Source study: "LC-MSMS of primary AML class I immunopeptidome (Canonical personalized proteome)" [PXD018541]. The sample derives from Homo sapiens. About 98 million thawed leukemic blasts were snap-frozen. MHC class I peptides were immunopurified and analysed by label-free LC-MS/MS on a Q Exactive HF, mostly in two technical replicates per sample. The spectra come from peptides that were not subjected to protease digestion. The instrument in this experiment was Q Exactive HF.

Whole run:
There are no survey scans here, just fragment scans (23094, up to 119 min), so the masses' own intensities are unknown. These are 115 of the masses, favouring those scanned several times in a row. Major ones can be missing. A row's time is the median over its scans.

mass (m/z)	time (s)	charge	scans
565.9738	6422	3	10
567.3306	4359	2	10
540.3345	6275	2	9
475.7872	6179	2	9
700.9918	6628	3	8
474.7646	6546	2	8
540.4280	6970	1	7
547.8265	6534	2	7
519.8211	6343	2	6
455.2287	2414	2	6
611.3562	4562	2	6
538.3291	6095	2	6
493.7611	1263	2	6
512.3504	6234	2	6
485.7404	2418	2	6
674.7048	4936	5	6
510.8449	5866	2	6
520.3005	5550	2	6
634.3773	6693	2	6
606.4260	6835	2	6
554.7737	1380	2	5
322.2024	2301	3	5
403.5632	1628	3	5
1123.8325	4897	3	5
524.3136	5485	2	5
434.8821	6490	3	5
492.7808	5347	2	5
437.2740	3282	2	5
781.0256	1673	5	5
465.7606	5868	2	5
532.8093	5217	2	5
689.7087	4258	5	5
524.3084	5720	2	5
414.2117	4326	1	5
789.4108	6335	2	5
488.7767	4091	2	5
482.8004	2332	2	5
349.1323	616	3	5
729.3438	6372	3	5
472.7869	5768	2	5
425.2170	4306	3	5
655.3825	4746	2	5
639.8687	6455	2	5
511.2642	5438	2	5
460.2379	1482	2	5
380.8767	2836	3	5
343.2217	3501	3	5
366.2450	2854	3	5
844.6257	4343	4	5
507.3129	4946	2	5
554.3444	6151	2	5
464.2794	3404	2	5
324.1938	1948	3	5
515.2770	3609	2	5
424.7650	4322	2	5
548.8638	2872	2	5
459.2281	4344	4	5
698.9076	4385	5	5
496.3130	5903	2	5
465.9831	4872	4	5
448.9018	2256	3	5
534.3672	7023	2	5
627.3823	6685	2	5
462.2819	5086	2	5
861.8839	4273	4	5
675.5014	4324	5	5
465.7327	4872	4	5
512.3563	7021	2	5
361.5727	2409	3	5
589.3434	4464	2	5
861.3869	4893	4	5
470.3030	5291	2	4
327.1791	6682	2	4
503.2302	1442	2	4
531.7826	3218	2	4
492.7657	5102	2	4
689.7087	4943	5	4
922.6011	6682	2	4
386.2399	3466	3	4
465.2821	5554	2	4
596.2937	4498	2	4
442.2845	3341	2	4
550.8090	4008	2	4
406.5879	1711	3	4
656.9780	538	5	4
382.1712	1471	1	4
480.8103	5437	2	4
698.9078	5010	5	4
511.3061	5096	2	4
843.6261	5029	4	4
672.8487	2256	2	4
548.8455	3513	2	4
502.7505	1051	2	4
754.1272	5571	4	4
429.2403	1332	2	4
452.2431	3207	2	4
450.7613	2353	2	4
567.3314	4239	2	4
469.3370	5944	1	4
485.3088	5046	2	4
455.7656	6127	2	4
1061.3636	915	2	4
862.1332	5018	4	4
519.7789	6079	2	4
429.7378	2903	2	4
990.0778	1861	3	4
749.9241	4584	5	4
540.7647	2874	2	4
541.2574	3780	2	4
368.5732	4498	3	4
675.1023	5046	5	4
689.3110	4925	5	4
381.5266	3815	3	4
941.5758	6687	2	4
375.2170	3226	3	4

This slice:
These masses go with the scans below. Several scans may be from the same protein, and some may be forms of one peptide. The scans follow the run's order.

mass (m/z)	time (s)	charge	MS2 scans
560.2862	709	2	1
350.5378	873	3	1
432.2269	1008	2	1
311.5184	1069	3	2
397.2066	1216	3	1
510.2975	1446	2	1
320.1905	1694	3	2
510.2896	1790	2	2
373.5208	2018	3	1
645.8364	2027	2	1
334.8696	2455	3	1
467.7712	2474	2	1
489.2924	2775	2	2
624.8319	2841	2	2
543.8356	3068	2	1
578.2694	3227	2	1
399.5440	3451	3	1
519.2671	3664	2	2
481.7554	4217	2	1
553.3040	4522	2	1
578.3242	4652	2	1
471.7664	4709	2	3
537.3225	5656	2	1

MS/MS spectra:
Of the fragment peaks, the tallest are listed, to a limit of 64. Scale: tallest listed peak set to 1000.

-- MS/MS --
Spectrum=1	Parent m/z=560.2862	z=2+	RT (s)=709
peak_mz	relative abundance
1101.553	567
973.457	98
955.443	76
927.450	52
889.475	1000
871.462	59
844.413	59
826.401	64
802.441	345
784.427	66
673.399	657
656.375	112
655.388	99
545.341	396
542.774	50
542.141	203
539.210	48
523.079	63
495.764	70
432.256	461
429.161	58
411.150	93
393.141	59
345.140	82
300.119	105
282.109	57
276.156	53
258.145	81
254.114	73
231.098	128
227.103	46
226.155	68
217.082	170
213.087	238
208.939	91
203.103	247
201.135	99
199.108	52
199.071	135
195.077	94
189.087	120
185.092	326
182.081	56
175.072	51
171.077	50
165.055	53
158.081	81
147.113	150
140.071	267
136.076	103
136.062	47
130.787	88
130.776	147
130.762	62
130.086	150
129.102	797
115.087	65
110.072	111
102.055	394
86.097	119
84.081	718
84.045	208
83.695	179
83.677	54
Marked peaks: 147.113 y1; 276.156 y2; 432.256 y3; 545.341 y4; 673.399 y5; 802.441 y6; 889.475 y7; 495.764 y8++; 231.098 b2; 844.413 b7; 973.457 b8; 129.102 y1-H2O; 130.086 y1-NH3; 258.145 y2-H2O; 655.388 y5-H2O; 656.375 y5-NH3; 784.427 y6-H2O; 871.462 y7-H2O; 213.087 b2-H2O; 300.119 b3-H2O; 429.161 b4-H2O; 826.401 b7-H2O; 955.443 b8-H2O; 102.055 a1; 203.103 a2; 171.077 TS-H2O internal; 189.087 TS internal; 199.071 SE-H2O internal; 217.082 SE internal; 345.140 SEQ internal; 84.045 imm(E-H2O); 84.081 imm(K-NH3); 86.097 imm(L/I)
Possible peptides:
#1 ETSEQIREK - near certain

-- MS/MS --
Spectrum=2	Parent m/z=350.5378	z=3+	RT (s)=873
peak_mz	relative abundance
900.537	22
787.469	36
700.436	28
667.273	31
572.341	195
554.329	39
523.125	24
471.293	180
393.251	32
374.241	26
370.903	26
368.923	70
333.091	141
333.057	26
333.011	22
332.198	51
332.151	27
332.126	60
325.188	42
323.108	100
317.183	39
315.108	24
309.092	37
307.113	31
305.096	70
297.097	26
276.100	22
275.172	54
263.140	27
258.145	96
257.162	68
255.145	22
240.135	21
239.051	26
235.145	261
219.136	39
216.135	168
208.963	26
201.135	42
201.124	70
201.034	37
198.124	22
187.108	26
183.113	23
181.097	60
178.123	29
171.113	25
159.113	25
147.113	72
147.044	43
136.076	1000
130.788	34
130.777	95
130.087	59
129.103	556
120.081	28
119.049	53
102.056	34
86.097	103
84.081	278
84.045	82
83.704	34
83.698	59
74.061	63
Marked peaks: 147.113 y1; 74.061 y1++; 275.172 y2; 374.241 y3; 471.293 y4; 572.341 y5; 700.436 y6; 787.469 y7; 263.140 b2; 129.103 y1-H2O; 130.087 y1-NH3; 257.162 y2-H2O; 258.145 y2-NH3; 554.329 y5-H2O; 235.145 a2; 159.113 VS-CO internal; 187.108 VS internal; 198.124 SK-H2O internal; 216.135 SK internal; 317.183 SKT internal; 325.188 PVQ internal; 84.045 imm(Q-NH3); 84.081 imm(K-NH3); 136.076 imm(Y)
Possible peptides:
#1 YVSKTPVQK - near certain

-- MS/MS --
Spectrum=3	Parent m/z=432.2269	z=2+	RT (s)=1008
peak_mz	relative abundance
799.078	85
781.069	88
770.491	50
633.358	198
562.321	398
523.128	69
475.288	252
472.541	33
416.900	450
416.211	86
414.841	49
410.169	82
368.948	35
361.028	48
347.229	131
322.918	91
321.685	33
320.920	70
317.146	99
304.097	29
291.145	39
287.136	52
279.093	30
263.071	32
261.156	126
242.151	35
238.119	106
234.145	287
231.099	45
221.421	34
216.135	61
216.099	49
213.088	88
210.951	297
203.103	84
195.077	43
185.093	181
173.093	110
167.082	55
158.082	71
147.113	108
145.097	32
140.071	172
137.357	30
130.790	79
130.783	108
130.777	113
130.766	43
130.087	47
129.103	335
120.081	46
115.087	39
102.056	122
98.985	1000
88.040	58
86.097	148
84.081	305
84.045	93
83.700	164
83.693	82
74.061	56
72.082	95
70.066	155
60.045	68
Marked peaks: 147.113 y1; 234.145 y2; 347.229 y3; 475.288 y5; 562.321 y6; 633.358 y7; 231.099 b2; 129.103 y1-H2O; 130.087 y1-NH3; 216.135 y2-H2O; 213.088 b2-H2O; 102.056 a1; 203.103 a2; 216.099 ASG internal; 242.151 GAL internal; 287.136 ASGA internal; 317.146 TASG internal; 60.045 imm(S); 74.061 imm(T); 84.045 imm(E-H2O); 84.081 imm(K-NH3); 86.097 imm(L/I)
Possible peptides:
#1 ETASGALSK - near certain

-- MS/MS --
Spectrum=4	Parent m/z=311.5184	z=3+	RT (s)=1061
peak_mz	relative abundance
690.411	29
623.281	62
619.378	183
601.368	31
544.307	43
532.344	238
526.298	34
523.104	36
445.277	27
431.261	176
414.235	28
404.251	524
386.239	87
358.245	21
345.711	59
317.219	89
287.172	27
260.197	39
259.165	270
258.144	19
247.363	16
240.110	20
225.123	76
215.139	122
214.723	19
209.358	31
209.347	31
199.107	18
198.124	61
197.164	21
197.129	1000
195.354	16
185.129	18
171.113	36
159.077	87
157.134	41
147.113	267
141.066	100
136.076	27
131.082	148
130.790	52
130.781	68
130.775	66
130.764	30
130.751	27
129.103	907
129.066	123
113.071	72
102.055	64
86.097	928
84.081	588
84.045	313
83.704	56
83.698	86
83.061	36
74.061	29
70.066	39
Marked peaks: 147.113 y1; 74.061 y1++; 260.197 y2; 317.219 y3; 404.251 y4; 532.344 y5; 619.378 y6; 690.411 y7; 345.711 y7++; 129.103 y1-H2O; 386.239 y4-H2O; 601.368 y6-H2O; 225.123 b2-H2O; 102.055 a1; 215.139 a2; 258.144 SGL internal; 287.172 ASK internal; 84.045 imm(E-H2O); 84.081 imm(K-NH3); 86.097 imm(L/I)
Possible peptides:
#1 ELASKSGLK - near certain

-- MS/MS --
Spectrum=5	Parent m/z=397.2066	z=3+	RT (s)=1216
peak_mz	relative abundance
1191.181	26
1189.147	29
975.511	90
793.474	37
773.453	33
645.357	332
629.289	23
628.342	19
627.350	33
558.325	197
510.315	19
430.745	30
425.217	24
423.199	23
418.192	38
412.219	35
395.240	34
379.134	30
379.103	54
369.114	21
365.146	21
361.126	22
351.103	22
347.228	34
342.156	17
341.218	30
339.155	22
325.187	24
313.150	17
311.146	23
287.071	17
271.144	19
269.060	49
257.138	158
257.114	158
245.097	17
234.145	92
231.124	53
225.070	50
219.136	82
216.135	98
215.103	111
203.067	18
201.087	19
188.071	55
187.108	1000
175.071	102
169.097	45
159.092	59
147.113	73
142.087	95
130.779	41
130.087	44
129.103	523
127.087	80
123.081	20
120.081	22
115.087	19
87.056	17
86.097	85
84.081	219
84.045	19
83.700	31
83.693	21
Marked peaks: 147.113 y1; 234.145 y2; 347.228 y3; 558.325 y5; 645.357 y6; 773.453 y7; 430.745 y8++; 975.511 y9; 215.103 b2; 129.103 y1-H2O; 130.087 y1-NH3; 216.135 y2-H2O; 627.350 y6-H2O; 187.108 a2; 175.071 DS-CO internal; 203.067 DS internal; 325.187 PNL internal; 412.219 SPNL internal; 418.192 DSKS internal; 84.081 imm(K-NH3); 86.097 imm(L/I); 87.056 imm(N)
Possible peptides:
#1 DVDSKSPNLSK - near certain

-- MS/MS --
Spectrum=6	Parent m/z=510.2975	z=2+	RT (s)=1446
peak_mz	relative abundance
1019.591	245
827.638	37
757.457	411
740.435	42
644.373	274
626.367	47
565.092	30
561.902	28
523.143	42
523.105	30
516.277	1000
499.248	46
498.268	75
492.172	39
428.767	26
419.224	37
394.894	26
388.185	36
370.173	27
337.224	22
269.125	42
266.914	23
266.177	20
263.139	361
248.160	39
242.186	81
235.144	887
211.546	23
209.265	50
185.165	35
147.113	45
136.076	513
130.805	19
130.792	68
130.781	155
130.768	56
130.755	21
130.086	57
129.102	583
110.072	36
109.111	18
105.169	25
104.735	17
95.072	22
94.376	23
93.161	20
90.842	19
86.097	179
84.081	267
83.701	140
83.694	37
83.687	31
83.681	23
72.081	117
Marked peaks: 147.113 y1; 248.160 y2; 419.224 y4; 516.277 y5; 644.373 y6; 757.457 y7; 428.767 y8++; 263.139 b2; 129.102 y1-H2O; 130.086 y1-NH3; 498.268 y5-H2O; 499.248 y5-NH3; 626.367 y6-H2O; 740.435 y7-NH3; 235.144 a2; 1019.591 p; 242.186 IK internal; 269.125 PGN internal; 370.173 PGNT internal; 72.081 imm(V); 84.081 imm(K-NH3); 86.097 imm(L/I); 136.076 imm(Y)
Possible peptides:
#1 YVIKPGNTK - near certain

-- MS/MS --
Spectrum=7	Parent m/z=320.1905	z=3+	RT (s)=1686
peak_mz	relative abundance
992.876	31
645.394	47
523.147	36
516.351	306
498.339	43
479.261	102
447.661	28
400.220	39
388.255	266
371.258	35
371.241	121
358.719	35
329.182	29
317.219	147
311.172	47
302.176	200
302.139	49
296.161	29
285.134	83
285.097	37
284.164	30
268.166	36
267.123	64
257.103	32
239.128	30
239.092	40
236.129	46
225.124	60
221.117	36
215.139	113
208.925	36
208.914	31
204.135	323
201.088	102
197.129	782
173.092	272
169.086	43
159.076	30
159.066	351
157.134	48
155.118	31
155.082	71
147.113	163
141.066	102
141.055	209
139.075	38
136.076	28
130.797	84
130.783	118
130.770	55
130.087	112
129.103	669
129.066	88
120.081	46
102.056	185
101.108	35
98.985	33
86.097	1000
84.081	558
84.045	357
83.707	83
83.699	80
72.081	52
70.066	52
Marked peaks: 147.113 y1; 204.135 y2; 317.219 y3; 388.255 y4; 516.351 y5; 645.394 y6; 358.719 y7++; 129.103 y1-H2O; 130.087 y1-NH3; 225.124 b2-H2O; 296.161 b3-H2O; 102.056 a1; 215.139 a2; 311.172 AEK-H2O internal; 329.182 AEK internal; 400.220 AEKA internal; 84.045 imm(E-H2O); 84.081 imm(K-NH3); 86.097 imm(L/I); 101.108 imm(K)
Possible peptides:
#1 ELAEKALGK - near certain

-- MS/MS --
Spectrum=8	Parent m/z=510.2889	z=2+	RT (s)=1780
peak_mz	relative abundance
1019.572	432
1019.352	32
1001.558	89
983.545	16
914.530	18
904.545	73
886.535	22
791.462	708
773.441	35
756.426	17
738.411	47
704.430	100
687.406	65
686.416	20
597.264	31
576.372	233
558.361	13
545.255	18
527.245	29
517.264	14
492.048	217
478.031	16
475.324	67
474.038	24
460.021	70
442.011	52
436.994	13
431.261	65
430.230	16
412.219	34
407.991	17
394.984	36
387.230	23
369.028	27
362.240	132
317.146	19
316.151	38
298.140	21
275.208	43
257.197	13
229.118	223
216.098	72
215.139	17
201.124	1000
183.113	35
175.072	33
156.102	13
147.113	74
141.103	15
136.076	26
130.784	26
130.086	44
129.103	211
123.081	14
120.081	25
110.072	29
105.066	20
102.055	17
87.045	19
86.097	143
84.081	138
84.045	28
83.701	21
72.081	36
Marked peaks: 147.113 y1; 275.208 y2; 362.240 y3; 475.324 y4; 576.372 y5; 704.430 y6; 791.462 y7; 904.545 y8; 229.118 b2; 316.151 b3; 545.255 b5; 129.103 y1-H2O; 130.086 y1-NH3; 257.197 y2-H2O; 558.361 y5-H2O; 686.416 y6-H2O; 687.406 y6-NH3; 387.230 y7-H2O++; 886.535 y8-H2O; 298.140 b3-H2O; 527.245 b5-H2O; 201.124 a2; 517.264 a5; 1019.572 p; 215.139 TI internal; 216.098 SQ internal; 317.146 SQT internal; 430.230 LSQT internal; 84.045 imm(Q-NH3); 84.081 imm(K-NH3); 86.097 imm(L/I)
Possible peptides:
#1 DLSQTISKK - near certain

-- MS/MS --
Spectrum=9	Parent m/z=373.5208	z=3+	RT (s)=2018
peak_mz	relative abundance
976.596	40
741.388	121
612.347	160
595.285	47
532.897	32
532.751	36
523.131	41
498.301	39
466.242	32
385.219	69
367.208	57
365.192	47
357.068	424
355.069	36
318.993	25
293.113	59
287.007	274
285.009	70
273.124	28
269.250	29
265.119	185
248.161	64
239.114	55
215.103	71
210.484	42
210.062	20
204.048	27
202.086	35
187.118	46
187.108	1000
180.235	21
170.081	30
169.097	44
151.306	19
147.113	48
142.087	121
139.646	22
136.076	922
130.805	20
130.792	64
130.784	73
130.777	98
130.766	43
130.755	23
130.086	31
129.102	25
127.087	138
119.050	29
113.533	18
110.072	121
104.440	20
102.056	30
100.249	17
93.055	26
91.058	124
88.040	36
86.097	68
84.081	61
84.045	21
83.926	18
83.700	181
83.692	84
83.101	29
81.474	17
Marked peaks: 147.113 y1; 248.161 y2; 385.219 y3; 498.301 y4; 612.347 y5; 741.388 y6; 215.103 b2; 129.102 y1-H2O; 130.086 y1-NH3; 367.208 y3-H2O; 88.040 a1; 187.108 a2; 239.114 HT internal; 265.119 YE-CO internal; 293.113 YE internal; 365.192 NLH internal; 466.242 NLHT internal; 84.045 imm(E-H2O); 84.081 imm(K-NH3); 86.097 imm(L/I); 102.056 imm(E); 110.072 imm(H); 136.076 imm(Y)
Possible peptides:
#1 DVYENLHTK - near certain

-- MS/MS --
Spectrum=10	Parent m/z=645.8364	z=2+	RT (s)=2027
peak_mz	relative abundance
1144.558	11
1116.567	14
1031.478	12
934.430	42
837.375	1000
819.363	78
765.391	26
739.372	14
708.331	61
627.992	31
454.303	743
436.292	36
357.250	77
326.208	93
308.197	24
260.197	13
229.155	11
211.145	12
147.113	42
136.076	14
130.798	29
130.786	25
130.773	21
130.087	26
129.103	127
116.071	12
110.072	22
Marked peaks: 147.113 y1; 260.197 y2; 357.250 y3; 454.303 y4; 837.375 b7; 934.430 b8; 1031.478 b9; 1144.558 b10; 129.103 y1-H2O; 130.087 y1-NH3; 436.292 y4-H2O; 819.363 b7-H2O; 1116.567 a10; 211.145 PL internal; 308.197 PPL internal; 136.076 imm(Y)
Possible peptides:
#1 EVRSYSDPPLK - very likely

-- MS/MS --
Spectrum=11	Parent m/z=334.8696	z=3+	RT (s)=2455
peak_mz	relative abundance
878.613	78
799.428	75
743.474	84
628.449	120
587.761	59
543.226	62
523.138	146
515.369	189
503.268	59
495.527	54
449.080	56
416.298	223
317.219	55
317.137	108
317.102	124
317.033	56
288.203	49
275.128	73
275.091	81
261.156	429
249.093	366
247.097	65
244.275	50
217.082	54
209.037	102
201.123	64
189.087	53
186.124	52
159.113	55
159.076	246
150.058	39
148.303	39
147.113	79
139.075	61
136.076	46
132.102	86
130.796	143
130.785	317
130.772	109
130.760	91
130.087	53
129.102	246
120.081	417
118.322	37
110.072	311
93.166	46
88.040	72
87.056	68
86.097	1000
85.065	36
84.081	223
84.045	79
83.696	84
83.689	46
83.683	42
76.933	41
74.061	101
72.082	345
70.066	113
Marked peaks: 147.113 y1; 74.061 y1++; 416.298 y3; 515.369 y4; 628.449 y5; 743.474 y6; 159.076 b2; 129.102 y1-H2O; 130.087 y1-NH3; 72.082 imm(V); 84.081 imm(K-NH3); 86.097 imm(L/I); 88.040 imm(D)
Possible peptides:
#1 SATDLVLRK - near certain

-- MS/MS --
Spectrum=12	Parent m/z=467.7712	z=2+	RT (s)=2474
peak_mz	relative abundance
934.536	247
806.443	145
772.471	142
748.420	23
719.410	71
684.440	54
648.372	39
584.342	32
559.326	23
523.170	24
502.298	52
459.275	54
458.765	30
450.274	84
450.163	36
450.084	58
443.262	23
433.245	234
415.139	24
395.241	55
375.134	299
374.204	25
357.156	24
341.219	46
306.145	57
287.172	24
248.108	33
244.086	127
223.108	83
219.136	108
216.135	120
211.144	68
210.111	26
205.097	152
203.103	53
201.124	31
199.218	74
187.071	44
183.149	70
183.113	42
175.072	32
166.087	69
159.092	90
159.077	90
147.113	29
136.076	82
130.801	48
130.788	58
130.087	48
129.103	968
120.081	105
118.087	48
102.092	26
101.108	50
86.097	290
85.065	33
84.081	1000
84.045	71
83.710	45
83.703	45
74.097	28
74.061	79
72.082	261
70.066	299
Marked peaks: 166.087 y1; 223.108 y2; 433.245 y4; 648.372 y6; 719.410 y7; 806.443 y8; 216.135 b2; 287.172 b3; 374.204 b4; 502.298 b5; 205.097 y2-H2O; 101.108 a1; 458.765 p-H2O++; 934.536 p; 70.066 imm(P); 84.081 imm(K-NH3); 86.097 imm(L/I); 120.081 imm(F)
Possible peptides:
#1 KSASKPIGF - near certain

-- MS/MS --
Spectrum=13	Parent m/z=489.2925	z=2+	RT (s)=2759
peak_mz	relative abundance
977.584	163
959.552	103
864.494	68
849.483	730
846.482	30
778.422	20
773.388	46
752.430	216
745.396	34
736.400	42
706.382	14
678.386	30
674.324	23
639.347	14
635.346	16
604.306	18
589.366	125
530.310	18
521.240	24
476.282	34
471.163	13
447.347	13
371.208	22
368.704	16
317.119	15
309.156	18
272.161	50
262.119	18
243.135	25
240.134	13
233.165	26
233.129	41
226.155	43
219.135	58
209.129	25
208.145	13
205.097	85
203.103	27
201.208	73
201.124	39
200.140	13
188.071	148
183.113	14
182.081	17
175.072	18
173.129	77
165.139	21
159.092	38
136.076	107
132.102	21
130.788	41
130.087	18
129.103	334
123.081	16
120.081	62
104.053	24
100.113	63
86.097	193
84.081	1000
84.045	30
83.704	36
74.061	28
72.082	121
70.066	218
Marked peaks: 132.102 y1; 219.135 y2; 476.282 y4; 589.366 y5; 752.430 y6; 849.483 y7; 226.155 b2; 846.482 b7; 201.124 y2-H2O; 208.145 b2-H2O; 209.129 b2-NH3; 371.208 b3-H2O; 977.584 p; 530.310 PYIR internal; 70.066 imm(P); 74.061 imm(T); 84.081 imm(K-NH3); 86.097 imm(L/I); 136.076 imm(Y)
Possible peptides:
#1 KPYIRTSL - near certain

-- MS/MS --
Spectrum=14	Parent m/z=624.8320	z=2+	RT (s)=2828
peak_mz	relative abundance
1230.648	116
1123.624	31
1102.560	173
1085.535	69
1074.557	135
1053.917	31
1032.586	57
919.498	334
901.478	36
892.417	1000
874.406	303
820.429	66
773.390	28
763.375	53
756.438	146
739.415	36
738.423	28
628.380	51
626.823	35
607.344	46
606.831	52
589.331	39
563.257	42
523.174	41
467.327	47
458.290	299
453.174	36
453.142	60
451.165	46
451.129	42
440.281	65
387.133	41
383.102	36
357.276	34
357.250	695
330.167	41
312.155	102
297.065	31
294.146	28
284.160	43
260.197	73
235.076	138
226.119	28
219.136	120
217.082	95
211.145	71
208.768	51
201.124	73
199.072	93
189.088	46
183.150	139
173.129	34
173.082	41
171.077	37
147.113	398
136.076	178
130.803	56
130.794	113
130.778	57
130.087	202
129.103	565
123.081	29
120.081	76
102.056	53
Marked peaks: 147.113 y1; 260.197 y2; 357.250 y3; 628.380 y5; 756.438 y6; 919.498 y7; 1032.586 y8; 217.082 b2; 330.167 b3; 892.417 b7; 1102.560 b9; 129.103 y1-H2O; 130.087 y1-NH3; 738.423 y6-H2O; 739.415 y6-NH3; 199.072 b2-H2O; 312.155 b3-H2O; 874.406 b7-H2O; 1085.535 b9-NH3; 102.056 a1; 189.088 a2; 1074.557 a9; 173.129 SI-CO internal; 183.150 PL-CO internal; 201.124 SI internal; 211.145 PL internal; 563.257 YQRD internal; 136.076 imm(Y)
Possible peptides:
#1 ESIYQRDPLK - near certain

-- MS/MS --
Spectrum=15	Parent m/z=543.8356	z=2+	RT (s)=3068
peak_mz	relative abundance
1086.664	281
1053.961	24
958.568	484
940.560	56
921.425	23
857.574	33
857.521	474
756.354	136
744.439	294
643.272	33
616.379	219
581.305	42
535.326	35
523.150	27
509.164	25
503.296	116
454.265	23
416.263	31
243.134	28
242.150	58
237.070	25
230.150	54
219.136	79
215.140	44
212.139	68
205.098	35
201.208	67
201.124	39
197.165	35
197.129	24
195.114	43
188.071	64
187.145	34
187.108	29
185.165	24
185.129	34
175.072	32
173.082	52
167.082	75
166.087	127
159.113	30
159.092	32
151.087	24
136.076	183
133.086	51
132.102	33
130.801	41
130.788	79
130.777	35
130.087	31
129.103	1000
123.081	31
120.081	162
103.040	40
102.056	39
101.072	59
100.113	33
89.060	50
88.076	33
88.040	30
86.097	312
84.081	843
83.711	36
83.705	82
Marked peaks: 132.102 y1; 416.263 y3; 503.296 y4; 616.379 y5; 744.439 y6; 857.521 y7; 958.568 y8; 230.150 b2; 242.150 y2-H2O; 243.134 y2-NH3; 940.560 y8-H2O; 212.139 b2-H2O; 454.265 b4-NH3; 535.326 p-NH3++; 1086.664 p; 84.081 imm(K-NH3); 86.097 imm(L/I); 101.072 imm(Q)
Possible peptides:
#1 KTLQLSRQL - near certain

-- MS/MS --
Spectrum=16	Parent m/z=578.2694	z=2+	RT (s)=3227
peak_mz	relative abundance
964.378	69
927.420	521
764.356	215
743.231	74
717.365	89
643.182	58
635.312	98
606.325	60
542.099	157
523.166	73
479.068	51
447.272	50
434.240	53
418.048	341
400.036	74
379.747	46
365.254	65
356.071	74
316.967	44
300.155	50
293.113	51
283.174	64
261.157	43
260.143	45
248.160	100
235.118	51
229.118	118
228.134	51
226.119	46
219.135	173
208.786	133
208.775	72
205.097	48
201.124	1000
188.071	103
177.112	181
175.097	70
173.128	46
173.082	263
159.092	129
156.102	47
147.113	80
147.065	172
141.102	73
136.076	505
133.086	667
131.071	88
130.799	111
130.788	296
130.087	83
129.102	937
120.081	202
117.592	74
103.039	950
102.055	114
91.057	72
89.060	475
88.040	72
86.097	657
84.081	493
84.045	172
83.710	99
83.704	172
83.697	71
Marked peaks: 147.113 y1; 248.160 y2; 434.240 y3; 635.312 y5; 764.356 y6; 927.420 y7; 229.118 b2; 129.102 y1-H2O; 130.087 y1-NH3; 88.040 a1; 201.124 a2; 84.045 imm(E-H2O); 84.081 imm(K-NH3); 86.097 imm(L/I); 102.055 imm(E); 136.076 imm(Y); 159.092 imm(W)
Possible peptides:
#1 DIYENSWTK - near certain

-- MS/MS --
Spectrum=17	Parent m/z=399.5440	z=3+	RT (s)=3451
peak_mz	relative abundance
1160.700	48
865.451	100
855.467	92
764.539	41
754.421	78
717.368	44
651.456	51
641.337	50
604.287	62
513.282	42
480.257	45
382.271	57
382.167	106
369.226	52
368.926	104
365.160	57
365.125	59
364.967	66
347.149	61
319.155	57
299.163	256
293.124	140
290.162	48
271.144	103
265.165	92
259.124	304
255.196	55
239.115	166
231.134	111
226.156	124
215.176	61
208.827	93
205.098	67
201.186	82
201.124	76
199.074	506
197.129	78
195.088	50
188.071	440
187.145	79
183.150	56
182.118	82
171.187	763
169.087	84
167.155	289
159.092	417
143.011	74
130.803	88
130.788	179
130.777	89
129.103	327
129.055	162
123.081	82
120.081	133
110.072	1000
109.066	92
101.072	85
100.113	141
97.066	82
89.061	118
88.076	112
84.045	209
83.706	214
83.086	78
Marked peaks: 205.098 y1; 604.287 y4; 717.368 y5; 239.115 b2; 480.257 b4; 84.045 imm(Q-NH3); 101.072 imm(Q); 110.072 imm(H); 159.092 imm(W)
Possible peptides:
#1 HTIQIRQDW - near certain

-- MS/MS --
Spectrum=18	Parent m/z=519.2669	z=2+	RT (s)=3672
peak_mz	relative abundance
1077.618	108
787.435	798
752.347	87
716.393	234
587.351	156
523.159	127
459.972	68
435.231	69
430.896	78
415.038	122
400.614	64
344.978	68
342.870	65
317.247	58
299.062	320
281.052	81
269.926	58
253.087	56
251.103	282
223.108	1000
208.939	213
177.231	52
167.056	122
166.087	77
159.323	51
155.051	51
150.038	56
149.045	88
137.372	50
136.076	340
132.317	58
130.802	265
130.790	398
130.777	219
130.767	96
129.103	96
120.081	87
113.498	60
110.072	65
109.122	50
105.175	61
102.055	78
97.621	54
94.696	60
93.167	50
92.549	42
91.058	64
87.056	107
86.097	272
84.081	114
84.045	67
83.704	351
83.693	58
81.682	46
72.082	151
Marked peaks: no ion series assigned
Possible peptides: none found

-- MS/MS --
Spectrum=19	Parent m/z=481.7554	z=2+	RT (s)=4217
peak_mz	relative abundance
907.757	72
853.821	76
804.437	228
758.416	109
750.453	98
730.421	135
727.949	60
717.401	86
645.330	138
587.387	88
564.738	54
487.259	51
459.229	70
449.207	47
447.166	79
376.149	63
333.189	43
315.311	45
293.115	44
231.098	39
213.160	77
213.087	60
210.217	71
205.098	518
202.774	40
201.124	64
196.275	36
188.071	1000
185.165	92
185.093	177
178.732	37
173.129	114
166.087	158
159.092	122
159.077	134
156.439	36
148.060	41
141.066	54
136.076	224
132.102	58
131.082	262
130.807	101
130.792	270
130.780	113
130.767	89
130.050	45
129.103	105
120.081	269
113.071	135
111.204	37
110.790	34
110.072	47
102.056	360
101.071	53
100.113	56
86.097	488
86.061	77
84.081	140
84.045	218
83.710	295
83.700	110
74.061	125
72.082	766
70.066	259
Marked peaks: 205.098 y1; 717.401 y6; 804.437 y7; 159.077 b2; 459.229 b5; 645.330 b7; 758.416 b8; 141.066 b2-H2O; 131.082 a2; 730.421 a8; 72.082 imm(V); 74.061 imm(T); 86.097 imm(L/I); 159.092 imm(W)
Possible peptides:
#1 GTSGRVSLW - very likely

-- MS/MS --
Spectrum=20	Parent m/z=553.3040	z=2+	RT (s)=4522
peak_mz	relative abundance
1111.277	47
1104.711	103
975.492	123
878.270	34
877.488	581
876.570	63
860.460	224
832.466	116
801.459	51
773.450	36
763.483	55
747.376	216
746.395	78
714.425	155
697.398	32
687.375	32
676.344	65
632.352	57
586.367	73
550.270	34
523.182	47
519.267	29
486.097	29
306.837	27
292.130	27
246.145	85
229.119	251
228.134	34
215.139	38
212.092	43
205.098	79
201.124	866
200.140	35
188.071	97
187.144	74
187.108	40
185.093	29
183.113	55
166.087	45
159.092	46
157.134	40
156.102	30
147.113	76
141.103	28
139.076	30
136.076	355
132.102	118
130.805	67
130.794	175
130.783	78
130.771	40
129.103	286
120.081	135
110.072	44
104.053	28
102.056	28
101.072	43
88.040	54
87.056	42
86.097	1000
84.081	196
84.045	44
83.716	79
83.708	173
Marked peaks: 132.102 y1; 246.145 y2; 586.367 y5; 714.425 y6; 877.488 y7; 229.119 b2; 676.344 b5; 747.376 b6; 860.460 b7; 228.134 y2-H2O; 697.398 y6-NH3; 88.040 a1; 201.124 a2; 832.466 a7; 292.130 YQ internal; 519.267 YQRA internal; 84.045 imm(Q-NH3); 86.097 imm(L/I); 87.056 imm(N); 101.072 imm(Q); 136.076 imm(Y)
Possible peptides:
#1 DIYQRALNL - near certain

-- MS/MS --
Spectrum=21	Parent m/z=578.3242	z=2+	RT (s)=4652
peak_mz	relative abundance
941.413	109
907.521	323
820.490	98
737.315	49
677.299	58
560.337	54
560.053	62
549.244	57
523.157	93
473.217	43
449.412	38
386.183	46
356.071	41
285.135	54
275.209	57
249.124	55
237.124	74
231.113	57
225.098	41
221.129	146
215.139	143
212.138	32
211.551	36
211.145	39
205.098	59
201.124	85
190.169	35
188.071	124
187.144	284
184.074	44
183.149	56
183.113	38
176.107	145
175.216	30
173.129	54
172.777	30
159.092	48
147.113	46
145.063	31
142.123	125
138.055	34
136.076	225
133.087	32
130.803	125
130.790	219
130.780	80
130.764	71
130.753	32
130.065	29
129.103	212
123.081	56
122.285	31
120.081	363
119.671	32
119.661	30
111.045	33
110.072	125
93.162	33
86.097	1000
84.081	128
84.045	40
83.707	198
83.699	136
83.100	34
Marked peaks: 147.113 y1; 275.209 y2; 560.337 y5; 820.490 y7; 907.521 y8; 249.124 b2; 129.103 y1-H2O; 231.113 b2-H2O; 221.129 a2; 84.081 imm(K-NH3); 86.097 imm(L/I); 120.081 imm(F)
Possible peptides:
#1 FTSFLDGLKK - near certain

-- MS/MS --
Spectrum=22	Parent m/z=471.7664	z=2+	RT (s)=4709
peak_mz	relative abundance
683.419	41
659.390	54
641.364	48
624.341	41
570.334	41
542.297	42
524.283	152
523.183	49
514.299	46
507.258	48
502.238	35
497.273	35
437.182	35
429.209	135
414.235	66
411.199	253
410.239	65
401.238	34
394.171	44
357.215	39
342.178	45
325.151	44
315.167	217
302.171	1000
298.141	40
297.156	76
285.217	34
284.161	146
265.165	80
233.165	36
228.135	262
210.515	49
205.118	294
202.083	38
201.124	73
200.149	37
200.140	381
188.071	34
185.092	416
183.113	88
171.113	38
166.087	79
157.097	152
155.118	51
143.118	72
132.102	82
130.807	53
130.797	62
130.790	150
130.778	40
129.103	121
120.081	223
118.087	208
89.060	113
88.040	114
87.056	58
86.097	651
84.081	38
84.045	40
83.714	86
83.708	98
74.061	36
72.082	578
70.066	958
Marked peaks: 118.087 y1; 205.118 y2; 302.171 y3; 401.238 y4; 228.135 b2; 342.178 b3; 429.209 b4; 542.297 b5; 641.364 b6; 284.161 y3-H2O; 325.151 b3-NH3; 411.199 b4-H2O; 524.283 b5-H2O; 624.341 b6-NH3; 87.056 a1; 200.140 a2; 514.299 a5; 157.097 PS-CO internal; 183.113 SI-H2O internal; 185.092 PS internal; 201.124 SI internal; 202.083 NS internal; 297.156 LNS-H2O internal; 315.167 LNS internal; 414.235 NSIV internal; 70.066 imm(P); 72.082 imm(V); 86.097 imm(L/I)
Possible peptides:
#1 NLNSIVPSV - near certain

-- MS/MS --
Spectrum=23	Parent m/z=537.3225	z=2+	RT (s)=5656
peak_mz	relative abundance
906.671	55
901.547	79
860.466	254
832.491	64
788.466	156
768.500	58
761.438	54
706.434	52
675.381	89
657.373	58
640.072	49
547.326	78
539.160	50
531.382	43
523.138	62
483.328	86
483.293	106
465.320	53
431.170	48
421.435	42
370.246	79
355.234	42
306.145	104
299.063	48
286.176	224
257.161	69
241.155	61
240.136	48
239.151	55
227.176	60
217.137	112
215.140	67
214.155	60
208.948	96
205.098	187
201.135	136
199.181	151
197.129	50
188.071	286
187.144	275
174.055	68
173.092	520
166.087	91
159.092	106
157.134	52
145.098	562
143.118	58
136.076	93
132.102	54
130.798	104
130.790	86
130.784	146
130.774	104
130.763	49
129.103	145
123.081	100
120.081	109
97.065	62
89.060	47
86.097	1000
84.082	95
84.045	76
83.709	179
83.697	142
Marked peaks: 205.098 y1; 306.145 y2; 547.326 y4; 675.381 y5; 788.466 y6; 901.547 y7; 173.092 b2; 286.176 b3; 768.500 b7; 657.373 y5-H2O; 145.098 a2; 187.144 LT-CO internal; 197.129 LT-H2O internal; 199.181 LL-CO internal; 215.140 LT internal; 227.176 LL internal; 257.161 QK internal; 355.234 LLQ internal; 370.246 LQK internal; 483.328 LLQK internal; 84.045 imm(Q-NH3); 84.082 imm(K-NH3); 86.097 imm(L/I); 159.092 imm(W)
Possible peptides:
#1 TALLQKLTW - near certain

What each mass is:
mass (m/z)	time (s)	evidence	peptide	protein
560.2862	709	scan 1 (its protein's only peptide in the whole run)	ETSEQIREK	BBS4 (rests on one peptide)
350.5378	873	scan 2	YVSKTPVQK	TESPA1
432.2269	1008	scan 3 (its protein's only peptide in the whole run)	ETASGALSK	BIVM (rests on one peptide)
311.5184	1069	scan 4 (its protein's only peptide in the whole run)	ELASKSGLK	AK6 (rests on one peptide)
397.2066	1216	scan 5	DVDSKSPNLSK	CPNE8
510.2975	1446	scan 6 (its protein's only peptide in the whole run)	YVIKPGNTK	FBXO46 (rests on one peptide)
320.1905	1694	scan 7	ELAEKALGK	HNRNPF
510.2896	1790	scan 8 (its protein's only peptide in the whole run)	DLSQTISKK	TOR1AIP1 (rests on one peptide)
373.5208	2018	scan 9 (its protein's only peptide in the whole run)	DVYENLHTK	PTPN6 (rests on one peptide)
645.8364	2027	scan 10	EVRSYSDPPLK	HNRNPF
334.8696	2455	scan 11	SATDLVLRK	VPS13B
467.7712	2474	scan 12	KSASKPIGF	ACTR8
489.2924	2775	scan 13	KPYIRTSL	IREB2
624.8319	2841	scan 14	ESIYQRDPLK	STAT6
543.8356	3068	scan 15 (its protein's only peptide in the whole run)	KTLQLSRQL	GPSM1 (rests on one peptide)
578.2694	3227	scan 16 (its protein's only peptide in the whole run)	DIYENSWTK	EIF3L (rests on one peptide)
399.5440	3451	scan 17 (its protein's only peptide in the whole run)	HTIQIRQDW	METTL21A (rests on one peptide)
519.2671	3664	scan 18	unassigned	-
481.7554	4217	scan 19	GTSGRVSLW	VPS13B
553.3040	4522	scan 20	DIYQRALNL	VPS13B
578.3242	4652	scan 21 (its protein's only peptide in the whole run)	FTSFLDGLKK	AGPS (rests on one peptide)
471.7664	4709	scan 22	NLNSIVPSV	IREB2
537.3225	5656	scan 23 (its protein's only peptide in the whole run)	TALLQKLTW	ZNRD2 (rests on one peptide)

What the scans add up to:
- Scans 7 and 10: 2 peptides of Heterogeneous nuclear ribonucleoprotein F (HNRNPF, P52597). These scans cover residues 163-171 and 190-200 of its 415 residues.
- Scans 11, 19 and 20: 3 peptides of Intermembrane lipid transfer protein VPS13B (VPS13B, Q7Z7G8). These scans cover residues 193-201, 1317-1325 and 1604-1612 of its 4022 residues.
- Scans 13 and 22: 2 peptides of Iron-responsive element-binding protein 2 (IREB2, P48200). These scans cover residues 437-445 and 539-546 of its 963 residues.